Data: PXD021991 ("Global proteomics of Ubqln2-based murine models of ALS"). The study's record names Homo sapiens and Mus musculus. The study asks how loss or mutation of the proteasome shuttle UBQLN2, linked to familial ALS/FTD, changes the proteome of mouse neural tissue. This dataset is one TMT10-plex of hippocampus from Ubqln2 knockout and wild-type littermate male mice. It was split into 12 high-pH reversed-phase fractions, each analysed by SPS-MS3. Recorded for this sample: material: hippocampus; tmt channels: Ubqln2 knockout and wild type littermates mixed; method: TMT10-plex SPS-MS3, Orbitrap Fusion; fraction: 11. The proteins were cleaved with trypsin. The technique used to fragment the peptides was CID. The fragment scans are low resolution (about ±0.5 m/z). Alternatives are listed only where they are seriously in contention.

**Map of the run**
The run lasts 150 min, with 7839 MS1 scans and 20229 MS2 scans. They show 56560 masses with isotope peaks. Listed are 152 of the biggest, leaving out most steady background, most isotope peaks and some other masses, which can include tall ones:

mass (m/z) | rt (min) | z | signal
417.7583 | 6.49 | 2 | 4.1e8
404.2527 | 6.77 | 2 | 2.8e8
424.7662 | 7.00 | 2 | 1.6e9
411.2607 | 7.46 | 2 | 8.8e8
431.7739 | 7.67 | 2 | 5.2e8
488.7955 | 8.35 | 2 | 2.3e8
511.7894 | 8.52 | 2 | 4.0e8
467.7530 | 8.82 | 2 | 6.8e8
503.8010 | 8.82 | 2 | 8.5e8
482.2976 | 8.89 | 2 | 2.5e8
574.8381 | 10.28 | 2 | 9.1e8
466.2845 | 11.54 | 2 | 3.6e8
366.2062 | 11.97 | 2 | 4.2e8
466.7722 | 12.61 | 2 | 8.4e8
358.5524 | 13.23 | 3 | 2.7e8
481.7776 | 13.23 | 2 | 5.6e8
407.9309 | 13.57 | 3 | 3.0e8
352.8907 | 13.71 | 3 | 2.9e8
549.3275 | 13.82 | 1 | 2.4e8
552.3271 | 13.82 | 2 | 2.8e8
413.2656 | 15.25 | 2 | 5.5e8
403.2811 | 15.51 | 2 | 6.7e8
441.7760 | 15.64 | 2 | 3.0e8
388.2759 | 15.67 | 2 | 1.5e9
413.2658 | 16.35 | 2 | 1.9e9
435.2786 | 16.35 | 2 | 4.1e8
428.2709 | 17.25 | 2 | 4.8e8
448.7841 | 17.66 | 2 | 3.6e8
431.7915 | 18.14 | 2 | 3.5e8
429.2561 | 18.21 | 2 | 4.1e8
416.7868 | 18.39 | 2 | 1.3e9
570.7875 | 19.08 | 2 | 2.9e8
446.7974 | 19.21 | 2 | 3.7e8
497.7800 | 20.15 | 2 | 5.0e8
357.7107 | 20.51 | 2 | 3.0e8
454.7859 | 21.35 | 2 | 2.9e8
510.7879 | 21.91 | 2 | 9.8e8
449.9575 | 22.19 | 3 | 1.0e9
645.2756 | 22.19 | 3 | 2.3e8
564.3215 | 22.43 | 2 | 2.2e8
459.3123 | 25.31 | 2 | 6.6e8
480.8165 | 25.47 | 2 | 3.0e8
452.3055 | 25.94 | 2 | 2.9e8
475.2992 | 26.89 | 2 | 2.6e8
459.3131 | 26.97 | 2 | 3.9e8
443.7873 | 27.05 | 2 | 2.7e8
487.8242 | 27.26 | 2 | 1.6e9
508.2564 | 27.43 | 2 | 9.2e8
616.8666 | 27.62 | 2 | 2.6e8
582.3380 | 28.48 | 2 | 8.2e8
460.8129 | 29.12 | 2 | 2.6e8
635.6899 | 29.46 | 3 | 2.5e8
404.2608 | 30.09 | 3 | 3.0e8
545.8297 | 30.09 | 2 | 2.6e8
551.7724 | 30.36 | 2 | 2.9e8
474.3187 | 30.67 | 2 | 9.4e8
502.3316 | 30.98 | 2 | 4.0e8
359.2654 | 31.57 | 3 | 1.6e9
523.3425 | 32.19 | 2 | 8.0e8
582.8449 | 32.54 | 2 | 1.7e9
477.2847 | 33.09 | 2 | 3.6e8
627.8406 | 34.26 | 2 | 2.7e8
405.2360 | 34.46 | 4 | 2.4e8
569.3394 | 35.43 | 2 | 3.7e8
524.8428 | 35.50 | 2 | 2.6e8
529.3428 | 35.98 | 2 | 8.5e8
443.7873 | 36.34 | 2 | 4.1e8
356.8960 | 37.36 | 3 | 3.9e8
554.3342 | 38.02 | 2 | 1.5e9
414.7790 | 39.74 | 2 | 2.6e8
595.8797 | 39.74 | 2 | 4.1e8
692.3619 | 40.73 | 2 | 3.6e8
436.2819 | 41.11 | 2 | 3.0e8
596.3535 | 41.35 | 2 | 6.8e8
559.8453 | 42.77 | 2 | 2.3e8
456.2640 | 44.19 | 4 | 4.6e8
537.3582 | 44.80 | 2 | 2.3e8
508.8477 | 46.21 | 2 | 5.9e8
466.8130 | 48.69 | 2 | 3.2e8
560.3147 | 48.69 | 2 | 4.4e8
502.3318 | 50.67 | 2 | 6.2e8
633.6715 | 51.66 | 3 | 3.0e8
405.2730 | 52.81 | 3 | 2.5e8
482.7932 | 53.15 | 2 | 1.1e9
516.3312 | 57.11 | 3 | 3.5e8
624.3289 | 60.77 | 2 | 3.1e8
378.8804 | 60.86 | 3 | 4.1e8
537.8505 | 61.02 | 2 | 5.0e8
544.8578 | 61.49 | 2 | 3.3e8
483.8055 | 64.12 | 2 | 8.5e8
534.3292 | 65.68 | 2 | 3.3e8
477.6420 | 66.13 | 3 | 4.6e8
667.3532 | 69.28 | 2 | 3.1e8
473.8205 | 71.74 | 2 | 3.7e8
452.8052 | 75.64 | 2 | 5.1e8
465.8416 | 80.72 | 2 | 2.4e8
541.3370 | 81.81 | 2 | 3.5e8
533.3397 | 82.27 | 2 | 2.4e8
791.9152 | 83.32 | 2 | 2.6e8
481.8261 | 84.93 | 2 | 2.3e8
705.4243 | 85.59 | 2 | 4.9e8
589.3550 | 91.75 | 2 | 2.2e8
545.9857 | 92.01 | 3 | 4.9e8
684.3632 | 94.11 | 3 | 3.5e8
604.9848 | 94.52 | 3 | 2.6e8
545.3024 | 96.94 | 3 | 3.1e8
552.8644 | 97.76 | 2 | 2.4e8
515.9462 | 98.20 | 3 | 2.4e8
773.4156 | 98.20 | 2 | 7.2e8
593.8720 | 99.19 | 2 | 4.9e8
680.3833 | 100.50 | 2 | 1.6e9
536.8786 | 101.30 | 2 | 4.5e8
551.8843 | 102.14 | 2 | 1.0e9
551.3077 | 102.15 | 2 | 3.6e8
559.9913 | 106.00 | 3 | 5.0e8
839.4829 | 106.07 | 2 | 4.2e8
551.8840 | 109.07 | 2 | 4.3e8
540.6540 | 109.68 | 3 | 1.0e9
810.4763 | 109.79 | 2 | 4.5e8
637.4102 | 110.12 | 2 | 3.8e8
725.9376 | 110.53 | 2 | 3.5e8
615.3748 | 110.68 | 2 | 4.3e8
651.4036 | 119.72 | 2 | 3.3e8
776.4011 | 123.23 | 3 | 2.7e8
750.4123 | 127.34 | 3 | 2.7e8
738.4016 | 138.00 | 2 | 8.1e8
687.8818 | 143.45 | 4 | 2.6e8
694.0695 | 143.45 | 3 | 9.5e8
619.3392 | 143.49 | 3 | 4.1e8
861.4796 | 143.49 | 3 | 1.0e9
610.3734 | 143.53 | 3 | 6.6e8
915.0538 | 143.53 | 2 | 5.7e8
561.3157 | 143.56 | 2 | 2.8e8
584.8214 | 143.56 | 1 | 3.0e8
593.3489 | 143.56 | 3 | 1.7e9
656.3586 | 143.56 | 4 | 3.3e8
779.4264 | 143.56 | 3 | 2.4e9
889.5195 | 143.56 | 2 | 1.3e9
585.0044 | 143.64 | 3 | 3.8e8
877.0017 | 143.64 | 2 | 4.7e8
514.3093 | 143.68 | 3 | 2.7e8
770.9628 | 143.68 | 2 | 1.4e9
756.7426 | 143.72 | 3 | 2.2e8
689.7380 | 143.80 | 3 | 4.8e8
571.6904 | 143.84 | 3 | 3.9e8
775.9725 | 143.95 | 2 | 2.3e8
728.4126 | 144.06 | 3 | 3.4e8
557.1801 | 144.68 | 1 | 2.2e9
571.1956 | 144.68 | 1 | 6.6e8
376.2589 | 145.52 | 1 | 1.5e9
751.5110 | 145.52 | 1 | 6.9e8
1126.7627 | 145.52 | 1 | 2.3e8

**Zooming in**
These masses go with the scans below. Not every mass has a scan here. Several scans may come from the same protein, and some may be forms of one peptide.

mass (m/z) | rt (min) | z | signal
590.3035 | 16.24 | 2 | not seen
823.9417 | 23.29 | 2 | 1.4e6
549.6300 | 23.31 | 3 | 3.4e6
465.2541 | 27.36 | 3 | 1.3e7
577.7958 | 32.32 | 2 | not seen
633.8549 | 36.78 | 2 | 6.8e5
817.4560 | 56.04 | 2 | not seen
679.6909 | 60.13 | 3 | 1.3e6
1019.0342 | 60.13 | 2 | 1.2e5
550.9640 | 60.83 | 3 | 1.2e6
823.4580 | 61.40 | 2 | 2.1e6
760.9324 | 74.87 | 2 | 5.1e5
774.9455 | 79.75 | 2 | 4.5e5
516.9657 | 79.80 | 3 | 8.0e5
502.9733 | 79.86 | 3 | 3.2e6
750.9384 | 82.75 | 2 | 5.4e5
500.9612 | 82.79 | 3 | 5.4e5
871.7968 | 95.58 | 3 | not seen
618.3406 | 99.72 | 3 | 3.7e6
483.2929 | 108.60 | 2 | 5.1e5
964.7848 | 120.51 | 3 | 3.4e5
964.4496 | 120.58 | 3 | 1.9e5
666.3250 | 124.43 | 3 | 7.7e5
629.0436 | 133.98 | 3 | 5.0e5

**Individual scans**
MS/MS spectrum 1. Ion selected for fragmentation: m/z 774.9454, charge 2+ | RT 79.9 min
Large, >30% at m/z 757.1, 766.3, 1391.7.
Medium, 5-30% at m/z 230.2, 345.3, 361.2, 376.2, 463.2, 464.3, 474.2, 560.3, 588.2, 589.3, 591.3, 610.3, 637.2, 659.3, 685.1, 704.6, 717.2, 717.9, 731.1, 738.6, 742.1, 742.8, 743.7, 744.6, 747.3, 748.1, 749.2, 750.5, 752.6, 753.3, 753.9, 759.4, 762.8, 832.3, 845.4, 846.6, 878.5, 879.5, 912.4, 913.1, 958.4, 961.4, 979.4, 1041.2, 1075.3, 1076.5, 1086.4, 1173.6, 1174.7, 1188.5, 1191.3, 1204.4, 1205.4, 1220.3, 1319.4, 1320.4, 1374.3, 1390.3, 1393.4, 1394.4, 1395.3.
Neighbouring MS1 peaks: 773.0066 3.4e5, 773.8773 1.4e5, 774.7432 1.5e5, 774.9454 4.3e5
Matched peaks: 361.2 -> b1, 376.2 -> y1, 463.2 -> y2, 474.2 -> b2, 560.3 -> a3, 588.2 -> b3, 589.3 -> b3 isotope, 591.3 -> y3, 717.2 -> b4, 766.3 -> parent-18^2+, 832.3 -> y5, 845.4 -> b5, 846.6 -> b5 isotope, 958.4 -> b6, 961.4 -> y6, 1075.3 -> y7, 1086.4 -> b7, 1173.6 -> b8, 1174.7 -> b8 isotope, 1188.5 -> y8
Top hit: [TMT6plex]-MLNEQLQSK[TMT6plex] (prob. 99%)
Source protein: 5-azacytidine-induced protein 2 (Azi2, Q9QYP6)

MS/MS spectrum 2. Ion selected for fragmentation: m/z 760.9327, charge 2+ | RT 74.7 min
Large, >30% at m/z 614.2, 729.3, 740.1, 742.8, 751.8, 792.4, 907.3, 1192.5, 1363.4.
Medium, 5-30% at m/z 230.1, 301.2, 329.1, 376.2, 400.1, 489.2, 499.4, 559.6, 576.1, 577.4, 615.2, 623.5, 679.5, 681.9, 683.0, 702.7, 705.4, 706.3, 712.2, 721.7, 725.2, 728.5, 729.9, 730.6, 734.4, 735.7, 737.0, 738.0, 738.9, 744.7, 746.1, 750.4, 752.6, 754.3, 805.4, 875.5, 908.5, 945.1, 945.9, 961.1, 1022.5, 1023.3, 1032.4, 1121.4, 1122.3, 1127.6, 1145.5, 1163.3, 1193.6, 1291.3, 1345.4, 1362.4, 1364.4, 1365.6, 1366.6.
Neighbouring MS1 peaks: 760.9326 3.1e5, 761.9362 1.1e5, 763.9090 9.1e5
Matched peaks: 301.2 -> a1, 329.1 -> b1, 376.2 -> y1, 400.1 -> b2, 489.2 -> y2, 499.4 -> b3, 576.1 -> y3, 614.2 -> b4, 615.2 -> b4 isotope, 705.4 -> y4, 729.3 -> b5, 751.8 -> parent-18^2+, 792.4 -> y5, 907.3 -> y6, 1022.5 -> y7, 1023.3 -> y7 isotope, 1032.4 -> b8, 1121.4 -> y8, 1122.3 -> y8 isotope, 1127.6 -> b9-18, 1145.5 -> b9, 1192.5 -> y9, 1193.6 -> y9 isotope
Top hit: [TMT6plex]-VAVDDSESLK[TMT6plex] (prob. 99%)
Source protein: Ubiquitin carboxyl-terminal hydrolase 34 (Usp34, Q6ZQ93)

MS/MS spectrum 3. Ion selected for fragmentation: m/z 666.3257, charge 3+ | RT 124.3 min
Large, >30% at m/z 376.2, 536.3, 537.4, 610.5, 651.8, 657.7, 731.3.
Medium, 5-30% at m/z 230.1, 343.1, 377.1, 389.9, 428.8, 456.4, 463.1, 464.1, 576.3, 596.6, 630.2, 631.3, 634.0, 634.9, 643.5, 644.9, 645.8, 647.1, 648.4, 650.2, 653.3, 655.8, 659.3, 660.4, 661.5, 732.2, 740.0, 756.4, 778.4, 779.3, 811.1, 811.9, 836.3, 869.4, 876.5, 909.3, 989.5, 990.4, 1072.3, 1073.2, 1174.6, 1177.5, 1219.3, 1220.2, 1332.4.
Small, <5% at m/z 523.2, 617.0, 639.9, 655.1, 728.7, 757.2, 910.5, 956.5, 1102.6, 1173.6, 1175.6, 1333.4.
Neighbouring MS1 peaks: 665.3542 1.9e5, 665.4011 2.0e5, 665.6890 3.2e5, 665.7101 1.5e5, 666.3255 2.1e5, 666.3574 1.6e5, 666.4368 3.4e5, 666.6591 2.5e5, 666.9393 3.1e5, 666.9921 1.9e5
Matched peaks: 343.1 -> b1, 376.2 -> y1, 377.1 -> y1 isotope, 389.9 -> y4^2+, 463.1 -> y5^2+, 536.3 -> y2, 610.5 -> b8^2+, 657.7 -> b9-18^2+, 660.4 -> parent-18^3+, 731.3 -> b10^2+, 778.4 -> y4, 779.3 -> y4 isotope, 909.3 -> b6, 1072.3 -> b7
Top hit: [TMT6plex]-LGSDC[Carbamidomethyl]M[Oxidation]YFLEC[Carbamidomethyl]K[TMT6plex] (prob. 99%)
Source protein: E3 ubiquitin-protein ligase RNF14 (Rnf14, Q9JI90)

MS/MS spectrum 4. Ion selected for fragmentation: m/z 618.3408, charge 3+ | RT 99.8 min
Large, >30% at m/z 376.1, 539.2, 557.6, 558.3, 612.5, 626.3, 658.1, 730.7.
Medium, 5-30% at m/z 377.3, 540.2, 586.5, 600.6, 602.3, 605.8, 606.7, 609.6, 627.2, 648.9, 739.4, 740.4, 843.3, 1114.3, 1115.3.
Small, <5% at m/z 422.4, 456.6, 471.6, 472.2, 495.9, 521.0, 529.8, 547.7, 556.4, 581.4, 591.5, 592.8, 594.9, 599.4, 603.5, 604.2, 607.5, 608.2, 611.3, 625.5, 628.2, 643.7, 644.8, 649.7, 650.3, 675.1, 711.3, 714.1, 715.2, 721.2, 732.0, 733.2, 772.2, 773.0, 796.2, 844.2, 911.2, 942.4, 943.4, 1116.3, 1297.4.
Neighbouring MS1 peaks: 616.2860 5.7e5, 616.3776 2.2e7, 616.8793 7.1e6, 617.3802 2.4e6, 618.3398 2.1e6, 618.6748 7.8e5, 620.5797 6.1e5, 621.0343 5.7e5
Matched peaks: 376.1 -> y1, 377.3 -> y1 isotope, 471.6 -> b6^2+, 539.2 -> y2, 540.2 -> y2 isotope, 557.6 -> b8^2+, 608.2 -> y3-18, 612.5 -> parent-18^3+, 626.3 -> y3, 627.2 -> y3 isotope, 648.9 -> b10-18^2+, 658.1 -> b10^2+, 714.1 -> b4, 715.2 -> b4 isotope, 739.4 -> y4 or b11^2+, 843.3 -> b5, 844.2 -> b5 isotope, 942.4 -> b6, 943.4 -> b6 isotope, 1114.3 -> b8
Top hit: [TMT6plex]-EQNIEVDGLSYK[TMT6plex] (prob. 99%)
Source protein: Netrin receptor DCC (Dcc, P70211)

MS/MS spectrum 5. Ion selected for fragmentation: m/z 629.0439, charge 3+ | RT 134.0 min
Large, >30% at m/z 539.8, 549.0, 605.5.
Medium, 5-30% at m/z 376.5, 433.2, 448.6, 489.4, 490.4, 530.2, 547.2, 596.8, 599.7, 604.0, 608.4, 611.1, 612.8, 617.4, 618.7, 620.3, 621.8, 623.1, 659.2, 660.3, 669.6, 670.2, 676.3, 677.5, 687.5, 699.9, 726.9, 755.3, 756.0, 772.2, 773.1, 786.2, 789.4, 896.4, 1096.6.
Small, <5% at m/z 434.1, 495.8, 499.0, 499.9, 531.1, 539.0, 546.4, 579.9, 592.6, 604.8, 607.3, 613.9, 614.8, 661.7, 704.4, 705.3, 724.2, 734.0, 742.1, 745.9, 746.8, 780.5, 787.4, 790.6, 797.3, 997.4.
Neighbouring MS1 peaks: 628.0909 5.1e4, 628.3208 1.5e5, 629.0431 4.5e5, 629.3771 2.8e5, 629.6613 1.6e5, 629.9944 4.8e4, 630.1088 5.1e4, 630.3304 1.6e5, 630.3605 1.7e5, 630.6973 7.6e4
Matched peaks: 433.2 -> y2, 434.1 -> y2 isotope, 490.4 -> b8-18^2+, 530.2 -> y3-17, 531.1 -> y3-17 isotope, 539.8 -> b9-18^2+, 547.2 -> y3, 549.0 -> b9^2+, 605.5 -> b10^2+, 623.1 -> parent-18^3+, 659.2 -> y4-17, 660.3 -> y4-17 isotope, 670.2 -> b11^2+, 676.3 -> y4, 726.9 -> b12^2+, 755.3 -> b13^2+, 789.4 -> y5, 797.3 -> b6, 896.4 -> b7, 1096.6 -> b9
Top hit: [TMT6plex]-SLPVNGVTVLENGK[TMT6plex] (prob. 99%)
Source protein: Serine/threonine-protein kinase LMTK3 (Lmtk3, Q5XJV6)

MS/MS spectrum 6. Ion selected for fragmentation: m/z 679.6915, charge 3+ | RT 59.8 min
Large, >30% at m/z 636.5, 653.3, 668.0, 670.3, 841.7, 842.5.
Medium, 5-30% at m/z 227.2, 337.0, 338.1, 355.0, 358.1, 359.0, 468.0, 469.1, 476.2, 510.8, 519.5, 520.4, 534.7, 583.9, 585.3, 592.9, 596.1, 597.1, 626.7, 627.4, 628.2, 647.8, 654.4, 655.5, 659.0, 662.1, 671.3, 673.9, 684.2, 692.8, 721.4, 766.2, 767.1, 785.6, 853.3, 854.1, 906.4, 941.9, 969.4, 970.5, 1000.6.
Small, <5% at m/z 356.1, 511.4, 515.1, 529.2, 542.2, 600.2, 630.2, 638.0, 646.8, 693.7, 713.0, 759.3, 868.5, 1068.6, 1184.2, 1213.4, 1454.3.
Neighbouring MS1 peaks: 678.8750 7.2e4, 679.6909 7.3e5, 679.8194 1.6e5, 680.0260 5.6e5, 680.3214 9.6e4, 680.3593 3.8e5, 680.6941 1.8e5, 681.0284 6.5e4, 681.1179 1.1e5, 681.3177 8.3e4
Matched peaks: 337.0 -> y3-18, 338.1 -> y3-17, 355.0 -> y3, 356.1 -> y3 isotope, 358.1 -> b1, 359.0 -> b1 isotope, 468.0 -> y4, 469.1 -> y4 isotope, 534.7 -> y10^2+, 542.2 -> b3, 583.9 -> b9-18^2+, 585.3 -> y11^2+, 592.9 -> b9^2+, 596.1 -> y5, 626.7 -> y12-18^2+, 627.4 -> b10-18^2+ or y12-17^2+, 636.5 -> b10^2+, 653.3 -> y6, 654.4 -> y6 isotope, 670.3 -> b4, 671.3 -> b4 isotope, 673.9 -> parent-18^3+, 684.2 -> y13^2+, 692.8 -> b11^2+, 721.4 -> b12^2+, 766.2 -> y7, 767.1 -> y7 isotope, 785.6 -> b13^2+, 841.7 -> b14^2+, 853.3 -> y8, 868.5 -> b6, 906.4 -> b15^2+, 941.9 -> b16^2+, 969.4 -> b7
Top hit: [TMT6plex]-QPSQPTTSQSLGQLQAH (prob. 99%)
Source protein: Synaptotagmin-7 (Syt7, A0A498WGM0)

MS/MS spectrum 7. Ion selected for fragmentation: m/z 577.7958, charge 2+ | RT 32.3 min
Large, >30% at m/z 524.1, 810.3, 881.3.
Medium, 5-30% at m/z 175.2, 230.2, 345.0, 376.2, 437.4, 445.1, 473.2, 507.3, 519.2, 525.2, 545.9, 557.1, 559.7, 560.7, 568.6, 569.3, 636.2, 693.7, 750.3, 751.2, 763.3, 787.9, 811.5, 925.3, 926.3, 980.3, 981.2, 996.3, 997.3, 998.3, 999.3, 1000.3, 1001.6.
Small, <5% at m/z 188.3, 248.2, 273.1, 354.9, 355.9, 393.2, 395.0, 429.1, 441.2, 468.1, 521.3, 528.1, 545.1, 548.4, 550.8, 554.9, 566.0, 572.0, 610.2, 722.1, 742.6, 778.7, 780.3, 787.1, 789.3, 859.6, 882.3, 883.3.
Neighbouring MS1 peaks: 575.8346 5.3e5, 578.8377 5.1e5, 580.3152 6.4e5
Matched peaks: 175.2 -> y1, 345.0 -> b1, 445.1 -> a3, 473.2 -> b3, 519.2 -> y4, 568.6 -> parent-18^2+, 636.2 -> b4, 750.3 -> b5, 751.2 -> b5 isotope, 810.3 -> y7, 811.5 -> y7 isotope, 881.3 -> b6, 882.3 -> b6 isotope, 980.3 -> b7, 981.2 -> b7 isotope
Top hit: [TMT6plex]-DGAYNMVR (prob. 98%)
Source protein: Rho family-interacting cell polarization regulator 1 (Ripor1, Q68FE6)

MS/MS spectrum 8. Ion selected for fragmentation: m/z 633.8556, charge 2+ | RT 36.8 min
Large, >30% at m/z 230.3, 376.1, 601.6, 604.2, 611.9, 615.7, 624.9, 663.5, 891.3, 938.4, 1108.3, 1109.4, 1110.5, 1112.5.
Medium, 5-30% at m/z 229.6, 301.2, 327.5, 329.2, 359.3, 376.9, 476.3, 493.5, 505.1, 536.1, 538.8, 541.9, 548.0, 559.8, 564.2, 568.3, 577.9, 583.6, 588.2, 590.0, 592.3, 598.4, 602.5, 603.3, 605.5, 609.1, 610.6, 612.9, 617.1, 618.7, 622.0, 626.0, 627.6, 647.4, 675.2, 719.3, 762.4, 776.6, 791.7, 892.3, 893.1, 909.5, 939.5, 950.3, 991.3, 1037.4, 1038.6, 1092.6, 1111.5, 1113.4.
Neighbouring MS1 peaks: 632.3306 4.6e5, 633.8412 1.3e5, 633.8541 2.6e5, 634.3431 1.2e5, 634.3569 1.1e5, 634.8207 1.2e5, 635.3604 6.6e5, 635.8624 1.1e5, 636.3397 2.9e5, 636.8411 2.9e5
Matched peaks: 301.2 -> a1, 329.2 -> b1, 476.3 -> b2, 505.1 -> y4, 592.3 -> y5, 604.2 -> b3, 624.9 -> parent-18^2+, 647.4 -> a4, 663.5 -> y6, 762.4 -> b5, 791.7 -> y7, 938.4 -> y8, 939.5 -> y8 isotope, 1092.6 -> b8
Top hit: [TMT6plex]-VFQASTQTR (prob. 99%)
Source protein: Myeloid leukemia factor 1 (Mlf1, Q9QWV4)

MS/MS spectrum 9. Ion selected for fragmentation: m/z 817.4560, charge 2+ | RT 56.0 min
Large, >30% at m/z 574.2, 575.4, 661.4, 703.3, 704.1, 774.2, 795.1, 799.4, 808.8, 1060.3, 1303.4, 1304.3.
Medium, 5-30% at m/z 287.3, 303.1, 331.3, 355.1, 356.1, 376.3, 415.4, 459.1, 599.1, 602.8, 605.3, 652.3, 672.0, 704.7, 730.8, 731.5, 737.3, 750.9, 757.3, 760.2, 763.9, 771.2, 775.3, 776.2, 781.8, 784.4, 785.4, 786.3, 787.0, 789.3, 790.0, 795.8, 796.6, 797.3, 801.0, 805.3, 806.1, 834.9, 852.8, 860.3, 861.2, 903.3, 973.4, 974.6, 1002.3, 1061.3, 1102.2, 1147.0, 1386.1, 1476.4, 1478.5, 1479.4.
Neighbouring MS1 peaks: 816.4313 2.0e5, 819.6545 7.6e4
Matched peaks: 303.1 -> a1, 376.3 -> y1, 459.1 -> y2-18, 574.2 -> y3, 575.4 -> y3 isotope, 652.3 -> y10^2+, 661.4 -> y4, 757.3 -> y5-17, 774.2 -> y5, 775.3 -> y5 isotope, 860.3 -> b6, 861.2 -> b6 isotope, 903.3 -> y6, 973.4 -> b7, 1060.3 -> b8, 1061.3 -> b8 isotope, 1303.4 -> y10, 1304.3 -> y10 isotope
Top hit: [TMT6plex]-TPSSEEISPTK[TMT6plex] (prob. 90%)
Source protein: RalA-binding protein 1 (Ralbp1, Q62172)

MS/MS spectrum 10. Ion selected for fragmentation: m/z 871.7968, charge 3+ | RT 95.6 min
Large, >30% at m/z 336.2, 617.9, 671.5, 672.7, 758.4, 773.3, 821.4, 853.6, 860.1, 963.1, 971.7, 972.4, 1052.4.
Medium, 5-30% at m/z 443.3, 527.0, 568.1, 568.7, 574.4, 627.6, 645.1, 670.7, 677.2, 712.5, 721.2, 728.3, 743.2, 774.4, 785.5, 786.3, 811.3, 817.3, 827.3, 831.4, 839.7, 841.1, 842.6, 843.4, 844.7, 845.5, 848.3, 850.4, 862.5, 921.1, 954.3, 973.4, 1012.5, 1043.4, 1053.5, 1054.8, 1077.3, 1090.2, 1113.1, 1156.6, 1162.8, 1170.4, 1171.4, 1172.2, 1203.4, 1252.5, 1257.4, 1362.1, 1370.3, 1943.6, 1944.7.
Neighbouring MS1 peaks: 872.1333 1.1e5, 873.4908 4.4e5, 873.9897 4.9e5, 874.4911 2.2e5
Matched peaks: 336.2 -> y4^2+, 574.4 -> y3, 671.5 -> y4, 712.5 -> b12-18^2+, 721.2 -> b12^2+, 728.3 -> y5, 773.3 -> b5, 774.4 -> b5 isotope, 821.4 -> b14^2+, 843.4 -> y6, 921.1 -> y16^2+, 963.1 -> b17-18^2+, 971.7 -> b17^2+, 972.4 -> y7, 973.4 -> y7 isotope, 1043.4 -> y8, 1156.6 -> b9
Top hit: [TMT6plex]-SLQSQPGTQTLAEAEDGPPTK[TMT6plex] (prob. 99%)
Source protein: Target of EGR1 protein 1 (Toe1, Q9D2E2)

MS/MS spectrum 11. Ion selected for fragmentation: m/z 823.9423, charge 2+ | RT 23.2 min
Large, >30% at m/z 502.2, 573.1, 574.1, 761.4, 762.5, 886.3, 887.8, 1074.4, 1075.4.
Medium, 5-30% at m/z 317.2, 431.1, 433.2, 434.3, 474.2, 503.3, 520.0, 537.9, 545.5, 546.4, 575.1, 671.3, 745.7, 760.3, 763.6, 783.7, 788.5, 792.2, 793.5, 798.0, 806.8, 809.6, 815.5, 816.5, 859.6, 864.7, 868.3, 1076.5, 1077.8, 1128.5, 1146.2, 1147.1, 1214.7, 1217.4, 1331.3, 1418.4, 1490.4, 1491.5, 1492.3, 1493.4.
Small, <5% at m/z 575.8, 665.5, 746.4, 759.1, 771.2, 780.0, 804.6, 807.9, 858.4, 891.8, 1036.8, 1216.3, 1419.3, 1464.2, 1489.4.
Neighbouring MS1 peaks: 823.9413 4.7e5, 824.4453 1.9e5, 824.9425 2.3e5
Matched peaks: 317.2 -> b1, 431.1 -> b3, 433.2 -> y2, 474.2 -> a4, 502.2 -> b4, 537.9 -> y9^2+, 573.1 -> b5 or y10^2+, 761.4 -> y6, 868.3 -> b8-18, 886.3 -> b8, 1074.4 -> y9, 1128.5 -> y10-17
Top hit: [TMT6plex]-SGGAAPSEPGSSGK[TMT6plex] (prob. 99%)
Source protein: Synaptotagmin-7 (Syt7, A0A498WGM0)

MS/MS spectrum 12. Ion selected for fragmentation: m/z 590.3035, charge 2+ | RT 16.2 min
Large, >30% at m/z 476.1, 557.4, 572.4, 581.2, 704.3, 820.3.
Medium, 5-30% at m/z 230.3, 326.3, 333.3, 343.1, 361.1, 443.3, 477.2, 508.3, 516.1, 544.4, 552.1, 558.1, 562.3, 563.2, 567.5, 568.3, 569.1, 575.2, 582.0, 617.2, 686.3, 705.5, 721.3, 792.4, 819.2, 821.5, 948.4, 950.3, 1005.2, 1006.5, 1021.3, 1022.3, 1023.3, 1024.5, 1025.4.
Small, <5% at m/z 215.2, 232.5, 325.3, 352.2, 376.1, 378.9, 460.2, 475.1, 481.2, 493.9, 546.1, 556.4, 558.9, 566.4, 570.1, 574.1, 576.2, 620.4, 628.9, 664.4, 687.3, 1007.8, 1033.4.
Matched peaks: 230.3 -> y4^2+, 343.1 -> y3-17, 361.1 -> b1, 476.1 -> b2, 477.2 -> b2 isotope, 516.1 -> y5, 563.2 -> b3, 581.2 -> parent-18^2+, 617.2 -> y6, 686.3 -> y7-18, 704.3 -> y7, 705.5 -> y7 isotope, 721.3 -> b5, 819.2 -> y8, 820.3 -> b6, 821.5 -> b6 isotope, 948.4 -> b7
Top hit: [TMT6plex]-MDSTGVQGR (prob. 99%)
Source protein: Adenylate cyclase type 1 (Adcy1, O88444)

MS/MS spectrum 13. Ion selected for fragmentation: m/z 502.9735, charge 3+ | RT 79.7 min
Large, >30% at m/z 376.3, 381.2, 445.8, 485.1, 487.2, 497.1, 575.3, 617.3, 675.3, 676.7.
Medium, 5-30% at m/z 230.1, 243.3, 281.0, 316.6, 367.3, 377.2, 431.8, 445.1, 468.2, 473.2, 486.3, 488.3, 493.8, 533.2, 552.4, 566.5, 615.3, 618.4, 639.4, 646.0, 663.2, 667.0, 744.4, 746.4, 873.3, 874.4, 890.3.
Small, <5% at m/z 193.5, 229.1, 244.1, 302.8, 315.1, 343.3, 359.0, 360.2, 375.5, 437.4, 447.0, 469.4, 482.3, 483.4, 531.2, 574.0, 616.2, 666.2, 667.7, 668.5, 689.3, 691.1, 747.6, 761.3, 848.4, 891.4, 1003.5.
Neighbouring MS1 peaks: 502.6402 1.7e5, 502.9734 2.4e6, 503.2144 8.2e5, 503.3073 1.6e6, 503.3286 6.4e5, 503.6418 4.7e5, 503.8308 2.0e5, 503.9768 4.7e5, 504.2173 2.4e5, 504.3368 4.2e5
Matched peaks: 193.5 -> b1^2+, 316.6 -> b3^2+, 376.3 -> y1, 377.2 -> y1 isotope, 381.2 -> b4^2+, 445.8 -> b5^2+, 468.2 -> b2-17, 485.1 -> b2, 486.3 -> b2 isotope, 487.2 -> y2-17, 497.1 -> parent-18^3+, 566.5 -> b7^2+, 615.3 -> b3-17, 616.2 -> b3-17 isotope, 617.3 -> y3, 618.4 -> y3 isotope, 746.4 -> y4, 761.3 -> b4, 890.3 -> b5, 891.4 -> b5 isotope, 1003.5 -> b6
Top hit: [TMT6plex]-RVFEEIQK[TMT6plex] (prob. 99%)
Source protein: Nardilysin (Nrdc, Q8BHG1)

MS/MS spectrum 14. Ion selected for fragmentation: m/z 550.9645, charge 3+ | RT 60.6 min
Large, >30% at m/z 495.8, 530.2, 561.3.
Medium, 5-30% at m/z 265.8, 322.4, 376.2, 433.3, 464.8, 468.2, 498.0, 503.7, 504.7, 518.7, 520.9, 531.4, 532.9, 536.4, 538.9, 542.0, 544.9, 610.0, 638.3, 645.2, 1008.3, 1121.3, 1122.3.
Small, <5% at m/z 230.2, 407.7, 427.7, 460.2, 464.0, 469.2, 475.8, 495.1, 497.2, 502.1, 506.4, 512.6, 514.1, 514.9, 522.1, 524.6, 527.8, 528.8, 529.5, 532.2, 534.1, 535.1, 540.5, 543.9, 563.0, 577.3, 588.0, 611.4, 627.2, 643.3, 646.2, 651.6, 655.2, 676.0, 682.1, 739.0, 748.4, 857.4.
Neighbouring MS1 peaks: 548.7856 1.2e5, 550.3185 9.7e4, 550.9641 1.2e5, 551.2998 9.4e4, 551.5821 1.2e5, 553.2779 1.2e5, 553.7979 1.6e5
Matched peaks: 265.8 -> y3^2+, 376.2 -> y1, 433.3 -> y2, 460.2 -> b2, 495.8 -> b7-18^2+, 504.7 -> b7^2+, 530.2 -> y3, 531.4 -> y3 isotope, 544.9 -> parent-18^3+, 561.3 -> b8^2+, 643.3 -> y4, 1008.3 -> b7, 1121.3 -> b8, 1122.3 -> b8 isotope
Top hit: [TMT6plex]-ETC[Carbamidomethyl]TDTALPGK[TMT6plex] (prob. 99%)
Source protein: Lamina-associated polypeptide 2, isoforms alpha/zeta (Tmpo, Q61033)

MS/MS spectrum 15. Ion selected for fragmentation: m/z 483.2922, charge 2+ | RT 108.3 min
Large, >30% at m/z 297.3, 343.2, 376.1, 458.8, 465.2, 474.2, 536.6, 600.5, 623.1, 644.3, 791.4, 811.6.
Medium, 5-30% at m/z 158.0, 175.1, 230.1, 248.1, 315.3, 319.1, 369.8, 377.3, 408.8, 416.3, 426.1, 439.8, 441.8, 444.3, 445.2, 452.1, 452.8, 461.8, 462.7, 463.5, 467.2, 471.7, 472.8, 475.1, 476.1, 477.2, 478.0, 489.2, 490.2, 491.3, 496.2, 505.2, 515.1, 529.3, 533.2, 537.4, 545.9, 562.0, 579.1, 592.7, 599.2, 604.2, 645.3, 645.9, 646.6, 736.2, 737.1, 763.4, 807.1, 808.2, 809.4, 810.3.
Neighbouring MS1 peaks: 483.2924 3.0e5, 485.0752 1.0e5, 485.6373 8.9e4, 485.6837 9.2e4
Matched peaks: no ion series assigned
Top hit: not identified

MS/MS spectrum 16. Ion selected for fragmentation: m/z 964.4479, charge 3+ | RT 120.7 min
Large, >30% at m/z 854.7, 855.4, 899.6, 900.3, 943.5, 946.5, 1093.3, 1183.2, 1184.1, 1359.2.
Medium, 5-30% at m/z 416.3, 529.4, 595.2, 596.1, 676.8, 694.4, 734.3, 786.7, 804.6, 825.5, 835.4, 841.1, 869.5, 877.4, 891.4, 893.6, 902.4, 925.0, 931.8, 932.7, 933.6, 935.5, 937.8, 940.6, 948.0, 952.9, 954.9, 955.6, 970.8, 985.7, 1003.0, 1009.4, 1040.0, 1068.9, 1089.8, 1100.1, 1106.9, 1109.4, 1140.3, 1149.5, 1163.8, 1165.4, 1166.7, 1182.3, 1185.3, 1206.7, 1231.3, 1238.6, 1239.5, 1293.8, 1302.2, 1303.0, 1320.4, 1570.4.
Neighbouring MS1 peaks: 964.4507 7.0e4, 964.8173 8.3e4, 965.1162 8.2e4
Matched peaks: 416.3 -> y3 or b1, 529.4 -> y4, 786.7 -> b12^2+, 835.4 -> b5, 854.7 -> y13^2+, 899.6 -> b14^2+, 970.8 -> b15-18^2+, 985.7 -> y16^2+, 1009.4 -> b7, 1093.3 -> y8, 1165.4 -> b9-18, 1182.3 -> b18^2+, 1183.2 -> b9, 1206.7 -> y9, 1238.6 -> y21^2+ or b19^2+, 1320.4 -> y10, 1359.2 -> b21^2+
Top hit: [TMT6plex]-WTC[Carbamidomethyl]ASSSSSPQYNIC[Carbamidomethyl]EQM[Oxidation]IQIR (prob. 80%) or [TMT6plex]-WTC[Carbamidomethyl]TSSGSSPQYNIC[Carbamidomethyl]EQM[Oxidation]IQIR (prob. 5%)
More than one peptide fits the precursor and some of the fragments.

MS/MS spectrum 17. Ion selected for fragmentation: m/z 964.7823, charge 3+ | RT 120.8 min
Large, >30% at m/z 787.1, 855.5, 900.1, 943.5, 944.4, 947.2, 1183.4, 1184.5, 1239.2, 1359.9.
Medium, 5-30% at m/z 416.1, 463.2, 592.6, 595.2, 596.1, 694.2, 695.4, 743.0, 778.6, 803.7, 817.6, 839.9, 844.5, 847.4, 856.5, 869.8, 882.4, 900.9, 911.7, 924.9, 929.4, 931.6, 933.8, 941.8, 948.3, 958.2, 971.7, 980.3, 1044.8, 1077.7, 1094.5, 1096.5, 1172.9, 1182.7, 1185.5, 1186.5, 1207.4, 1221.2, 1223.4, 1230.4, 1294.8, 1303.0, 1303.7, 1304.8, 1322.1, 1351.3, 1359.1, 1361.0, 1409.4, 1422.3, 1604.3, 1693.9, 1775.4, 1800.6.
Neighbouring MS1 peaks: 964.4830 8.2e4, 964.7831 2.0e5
Matched peaks: 416.1 -> y3 or b1, 743.0 -> y11^2+, 855.5 -> y13^2+, 900.1 -> b14^2+, 1094.5 -> y8, 1096.5 -> b8, 1182.7 -> b18^2+, 1183.4 -> b9, 1184.5 -> b9 isotope, 1207.4 -> y9, 1239.2 -> y21^2+ or b19^2+, 1303.0 -> b20^2+, 1359.9 -> b21^2+
Top hit: [TMT6plex]-WTC[Carbamidomethyl]TSSGSSPQYNIC[Carbamidomethyl]EQ[Deamidated]M[Oxidation]IQIR (prob. 30%) or [TMT6plex]-WTC[Carbamidomethyl]TSSGSSPQYNIC[Carbamidomethyl]EQM[Oxidation]IQ[Deamidated]IR (prob. 10%) or another sequence or form (prob. 60%)
Too few site-determining ions to place the modification firmly.
Source protein: Cytoplasmic FMR1-interacting protein 1 (CYFIP1, Q7L576, Homo sapiens), if the peptide is right

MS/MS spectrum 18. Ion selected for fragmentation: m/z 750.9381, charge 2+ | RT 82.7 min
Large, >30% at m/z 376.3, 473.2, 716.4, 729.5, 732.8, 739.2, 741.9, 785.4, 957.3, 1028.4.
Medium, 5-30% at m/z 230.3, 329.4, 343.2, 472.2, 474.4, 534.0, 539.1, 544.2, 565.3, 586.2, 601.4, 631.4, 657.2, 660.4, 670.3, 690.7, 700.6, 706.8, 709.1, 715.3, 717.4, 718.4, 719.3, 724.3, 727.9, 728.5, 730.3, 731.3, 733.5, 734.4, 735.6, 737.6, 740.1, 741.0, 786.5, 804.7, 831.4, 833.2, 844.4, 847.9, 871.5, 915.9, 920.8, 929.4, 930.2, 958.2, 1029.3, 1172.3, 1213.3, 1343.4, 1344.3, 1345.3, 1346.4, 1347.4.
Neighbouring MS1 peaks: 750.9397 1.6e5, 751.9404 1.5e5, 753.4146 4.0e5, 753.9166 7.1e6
Matched peaks: 343.2 -> b1, 376.3 -> y1, 472.2 -> b2, 473.2 -> y2, 474.4 -> y2 isotope, 544.2 -> y3, 601.4 -> b3, 657.2 -> y4, 716.4 -> b4, 717.4 -> b4 isotope, 728.5 -> y5, 741.9 -> parent-18^2+, 785.4 -> y6, 786.5 -> y6 isotope, 844.4 -> b6, 929.4 -> a7, 957.3 -> b7, 958.2 -> b7 isotope, 1028.4 -> b8
Top hit: [TMT6plex]-LEEDGALAPK[TMT6plex] (prob. 99%)
Source protein: Leucine-zipper-like transcriptional regulator 1 (Lztr1, Q9CQ33)

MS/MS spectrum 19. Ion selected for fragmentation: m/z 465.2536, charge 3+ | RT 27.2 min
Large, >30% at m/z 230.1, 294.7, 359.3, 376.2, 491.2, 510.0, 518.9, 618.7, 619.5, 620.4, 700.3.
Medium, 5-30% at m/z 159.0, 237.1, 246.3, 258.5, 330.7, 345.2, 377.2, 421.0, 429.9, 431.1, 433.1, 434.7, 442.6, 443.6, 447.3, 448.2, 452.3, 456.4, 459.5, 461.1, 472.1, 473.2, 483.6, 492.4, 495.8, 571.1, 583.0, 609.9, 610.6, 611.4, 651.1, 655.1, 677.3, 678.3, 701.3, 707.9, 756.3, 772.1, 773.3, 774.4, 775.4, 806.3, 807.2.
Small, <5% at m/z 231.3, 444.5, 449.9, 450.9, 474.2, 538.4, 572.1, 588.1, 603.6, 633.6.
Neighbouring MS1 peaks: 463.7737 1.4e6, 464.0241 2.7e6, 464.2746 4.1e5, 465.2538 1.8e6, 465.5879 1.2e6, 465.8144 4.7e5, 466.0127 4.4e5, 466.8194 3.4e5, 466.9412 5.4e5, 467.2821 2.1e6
Matched peaks: 159.0 -> immonium W, 246.3 -> y2^2+, 294.7 -> b3^2+, 359.3 -> b4^2+, 376.2 -> y1, 377.2 -> y1 isotope, 452.3 -> b5^2+ or y5-18^2+, 459.5 -> parent-18^3+, 461.1 -> y5^2+, 491.2 -> y2, 492.4 -> y2 isotope, 510.0 -> b6^2+, 588.1 -> b3, 677.3 -> y3, 678.3 -> y3 isotope, 806.3 -> y4
Top hit: [TMT6plex]-SRDEWDK[TMT6plex] (prob. 95%)
Source protein: AMP deaminase 2 (Ampd2, Q9DBT5)

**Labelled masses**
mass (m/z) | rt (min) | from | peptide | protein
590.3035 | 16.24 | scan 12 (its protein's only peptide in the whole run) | [TMT6plex]-MDSTGVQGR | Adcy1 (rests on one peptide)
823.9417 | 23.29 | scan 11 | [TMT6plex]-SGGAAPSEPGSSGK[TMT6plex] | Syt7
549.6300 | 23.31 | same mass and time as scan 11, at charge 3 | [TMT6plex]-SGGAAPSEPGSSGK[TMT6plex] | Syt7
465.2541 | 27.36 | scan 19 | [TMT6plex]-SRDEWDK[TMT6plex] | Ampd2
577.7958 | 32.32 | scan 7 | [TMT6plex]-DGAYNMVR | Ripor1
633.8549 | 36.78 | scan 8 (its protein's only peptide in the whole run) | [TMT6plex]-VFQASTQTR | Mlf1 (rests on one peptide)
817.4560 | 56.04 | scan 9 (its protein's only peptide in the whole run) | [TMT6plex]-TPSSEEISPTK[TMT6plex] | Ralbp1 (rests on one peptide)
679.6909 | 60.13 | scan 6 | [TMT6plex]-QPSQPTTSQSLGQLQAH | Syt7
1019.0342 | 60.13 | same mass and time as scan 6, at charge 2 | [TMT6plex]-QPSQPTTSQSLGQLQAH | Syt7
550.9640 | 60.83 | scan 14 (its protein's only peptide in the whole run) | [TMT6plex]-ETC[Carbamidomethyl]TDTALPGK[TMT6plex] | Tmpo (rests on one peptide)
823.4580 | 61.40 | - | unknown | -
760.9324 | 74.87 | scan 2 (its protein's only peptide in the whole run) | [TMT6plex]-VAVDDSESLK[TMT6plex] | Usp34 (rests on one peptide)
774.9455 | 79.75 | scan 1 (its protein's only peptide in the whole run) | [TMT6plex]-MLNEQLQSK[TMT6plex] | Azi2 (rests on one peptide)
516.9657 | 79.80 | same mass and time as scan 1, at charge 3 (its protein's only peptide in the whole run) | [TMT6plex]-MLNEQLQSK[TMT6plex] | Azi2 (rests on one peptide)
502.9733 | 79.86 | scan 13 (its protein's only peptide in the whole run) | [TMT6plex]-RVFEEIQK[TMT6plex] | Nrdc (rests on one peptide)
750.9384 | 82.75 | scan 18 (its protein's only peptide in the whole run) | [TMT6plex]-LEEDGALAPK[TMT6plex] | Lztr1 (rests on one peptide)
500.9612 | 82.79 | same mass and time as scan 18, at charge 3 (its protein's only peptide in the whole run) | [TMT6plex]-LEEDGALAPK[TMT6plex] | Lztr1 (rests on one peptide)
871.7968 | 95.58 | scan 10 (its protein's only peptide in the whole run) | [TMT6plex]-SLQSQPGTQTLAEAEDGPPTK[TMT6plex] | Toe1 (rests on one peptide)
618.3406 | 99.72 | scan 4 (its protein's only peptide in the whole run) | [TMT6plex]-EQNIEVDGLSYK[TMT6plex] | Dcc (rests on one peptide)
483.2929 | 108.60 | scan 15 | unknown | -
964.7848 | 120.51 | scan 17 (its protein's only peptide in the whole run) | [TMT6plex]-WTC[Carbamidomethyl]TSSGSSPQYNIC[Carbamidomethyl]EQ[Deamidated]M[Oxidation]IQIR (only a guess) | CYFIP1, if the peptide is right (rests on one peptide)
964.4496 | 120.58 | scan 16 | [TMT6plex]-WTC[Carbamidomethyl]ASSSSSPQYNIC[Carbamidomethyl]EQM[Oxidation]IQIR (uncertain) | -
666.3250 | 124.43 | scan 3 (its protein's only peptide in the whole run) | [TMT6plex]-LGSDC[Carbamidomethyl]M[Oxidation]YFLEC[Carbamidomethyl]K[TMT6plex] | Rnf14 (rests on one peptide)
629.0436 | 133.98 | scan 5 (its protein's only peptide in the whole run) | [TMT6plex]-SLPVNGVTVLENGK[TMT6plex] | Lmtk3 (rests on one peptide)

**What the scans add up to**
- Scans 6 and 11: 2 peptides of Synaptotagmin-7 (Syt7, A0A498WGM0). These scans cover residues 157-170 and 240-256 of its 687 residues.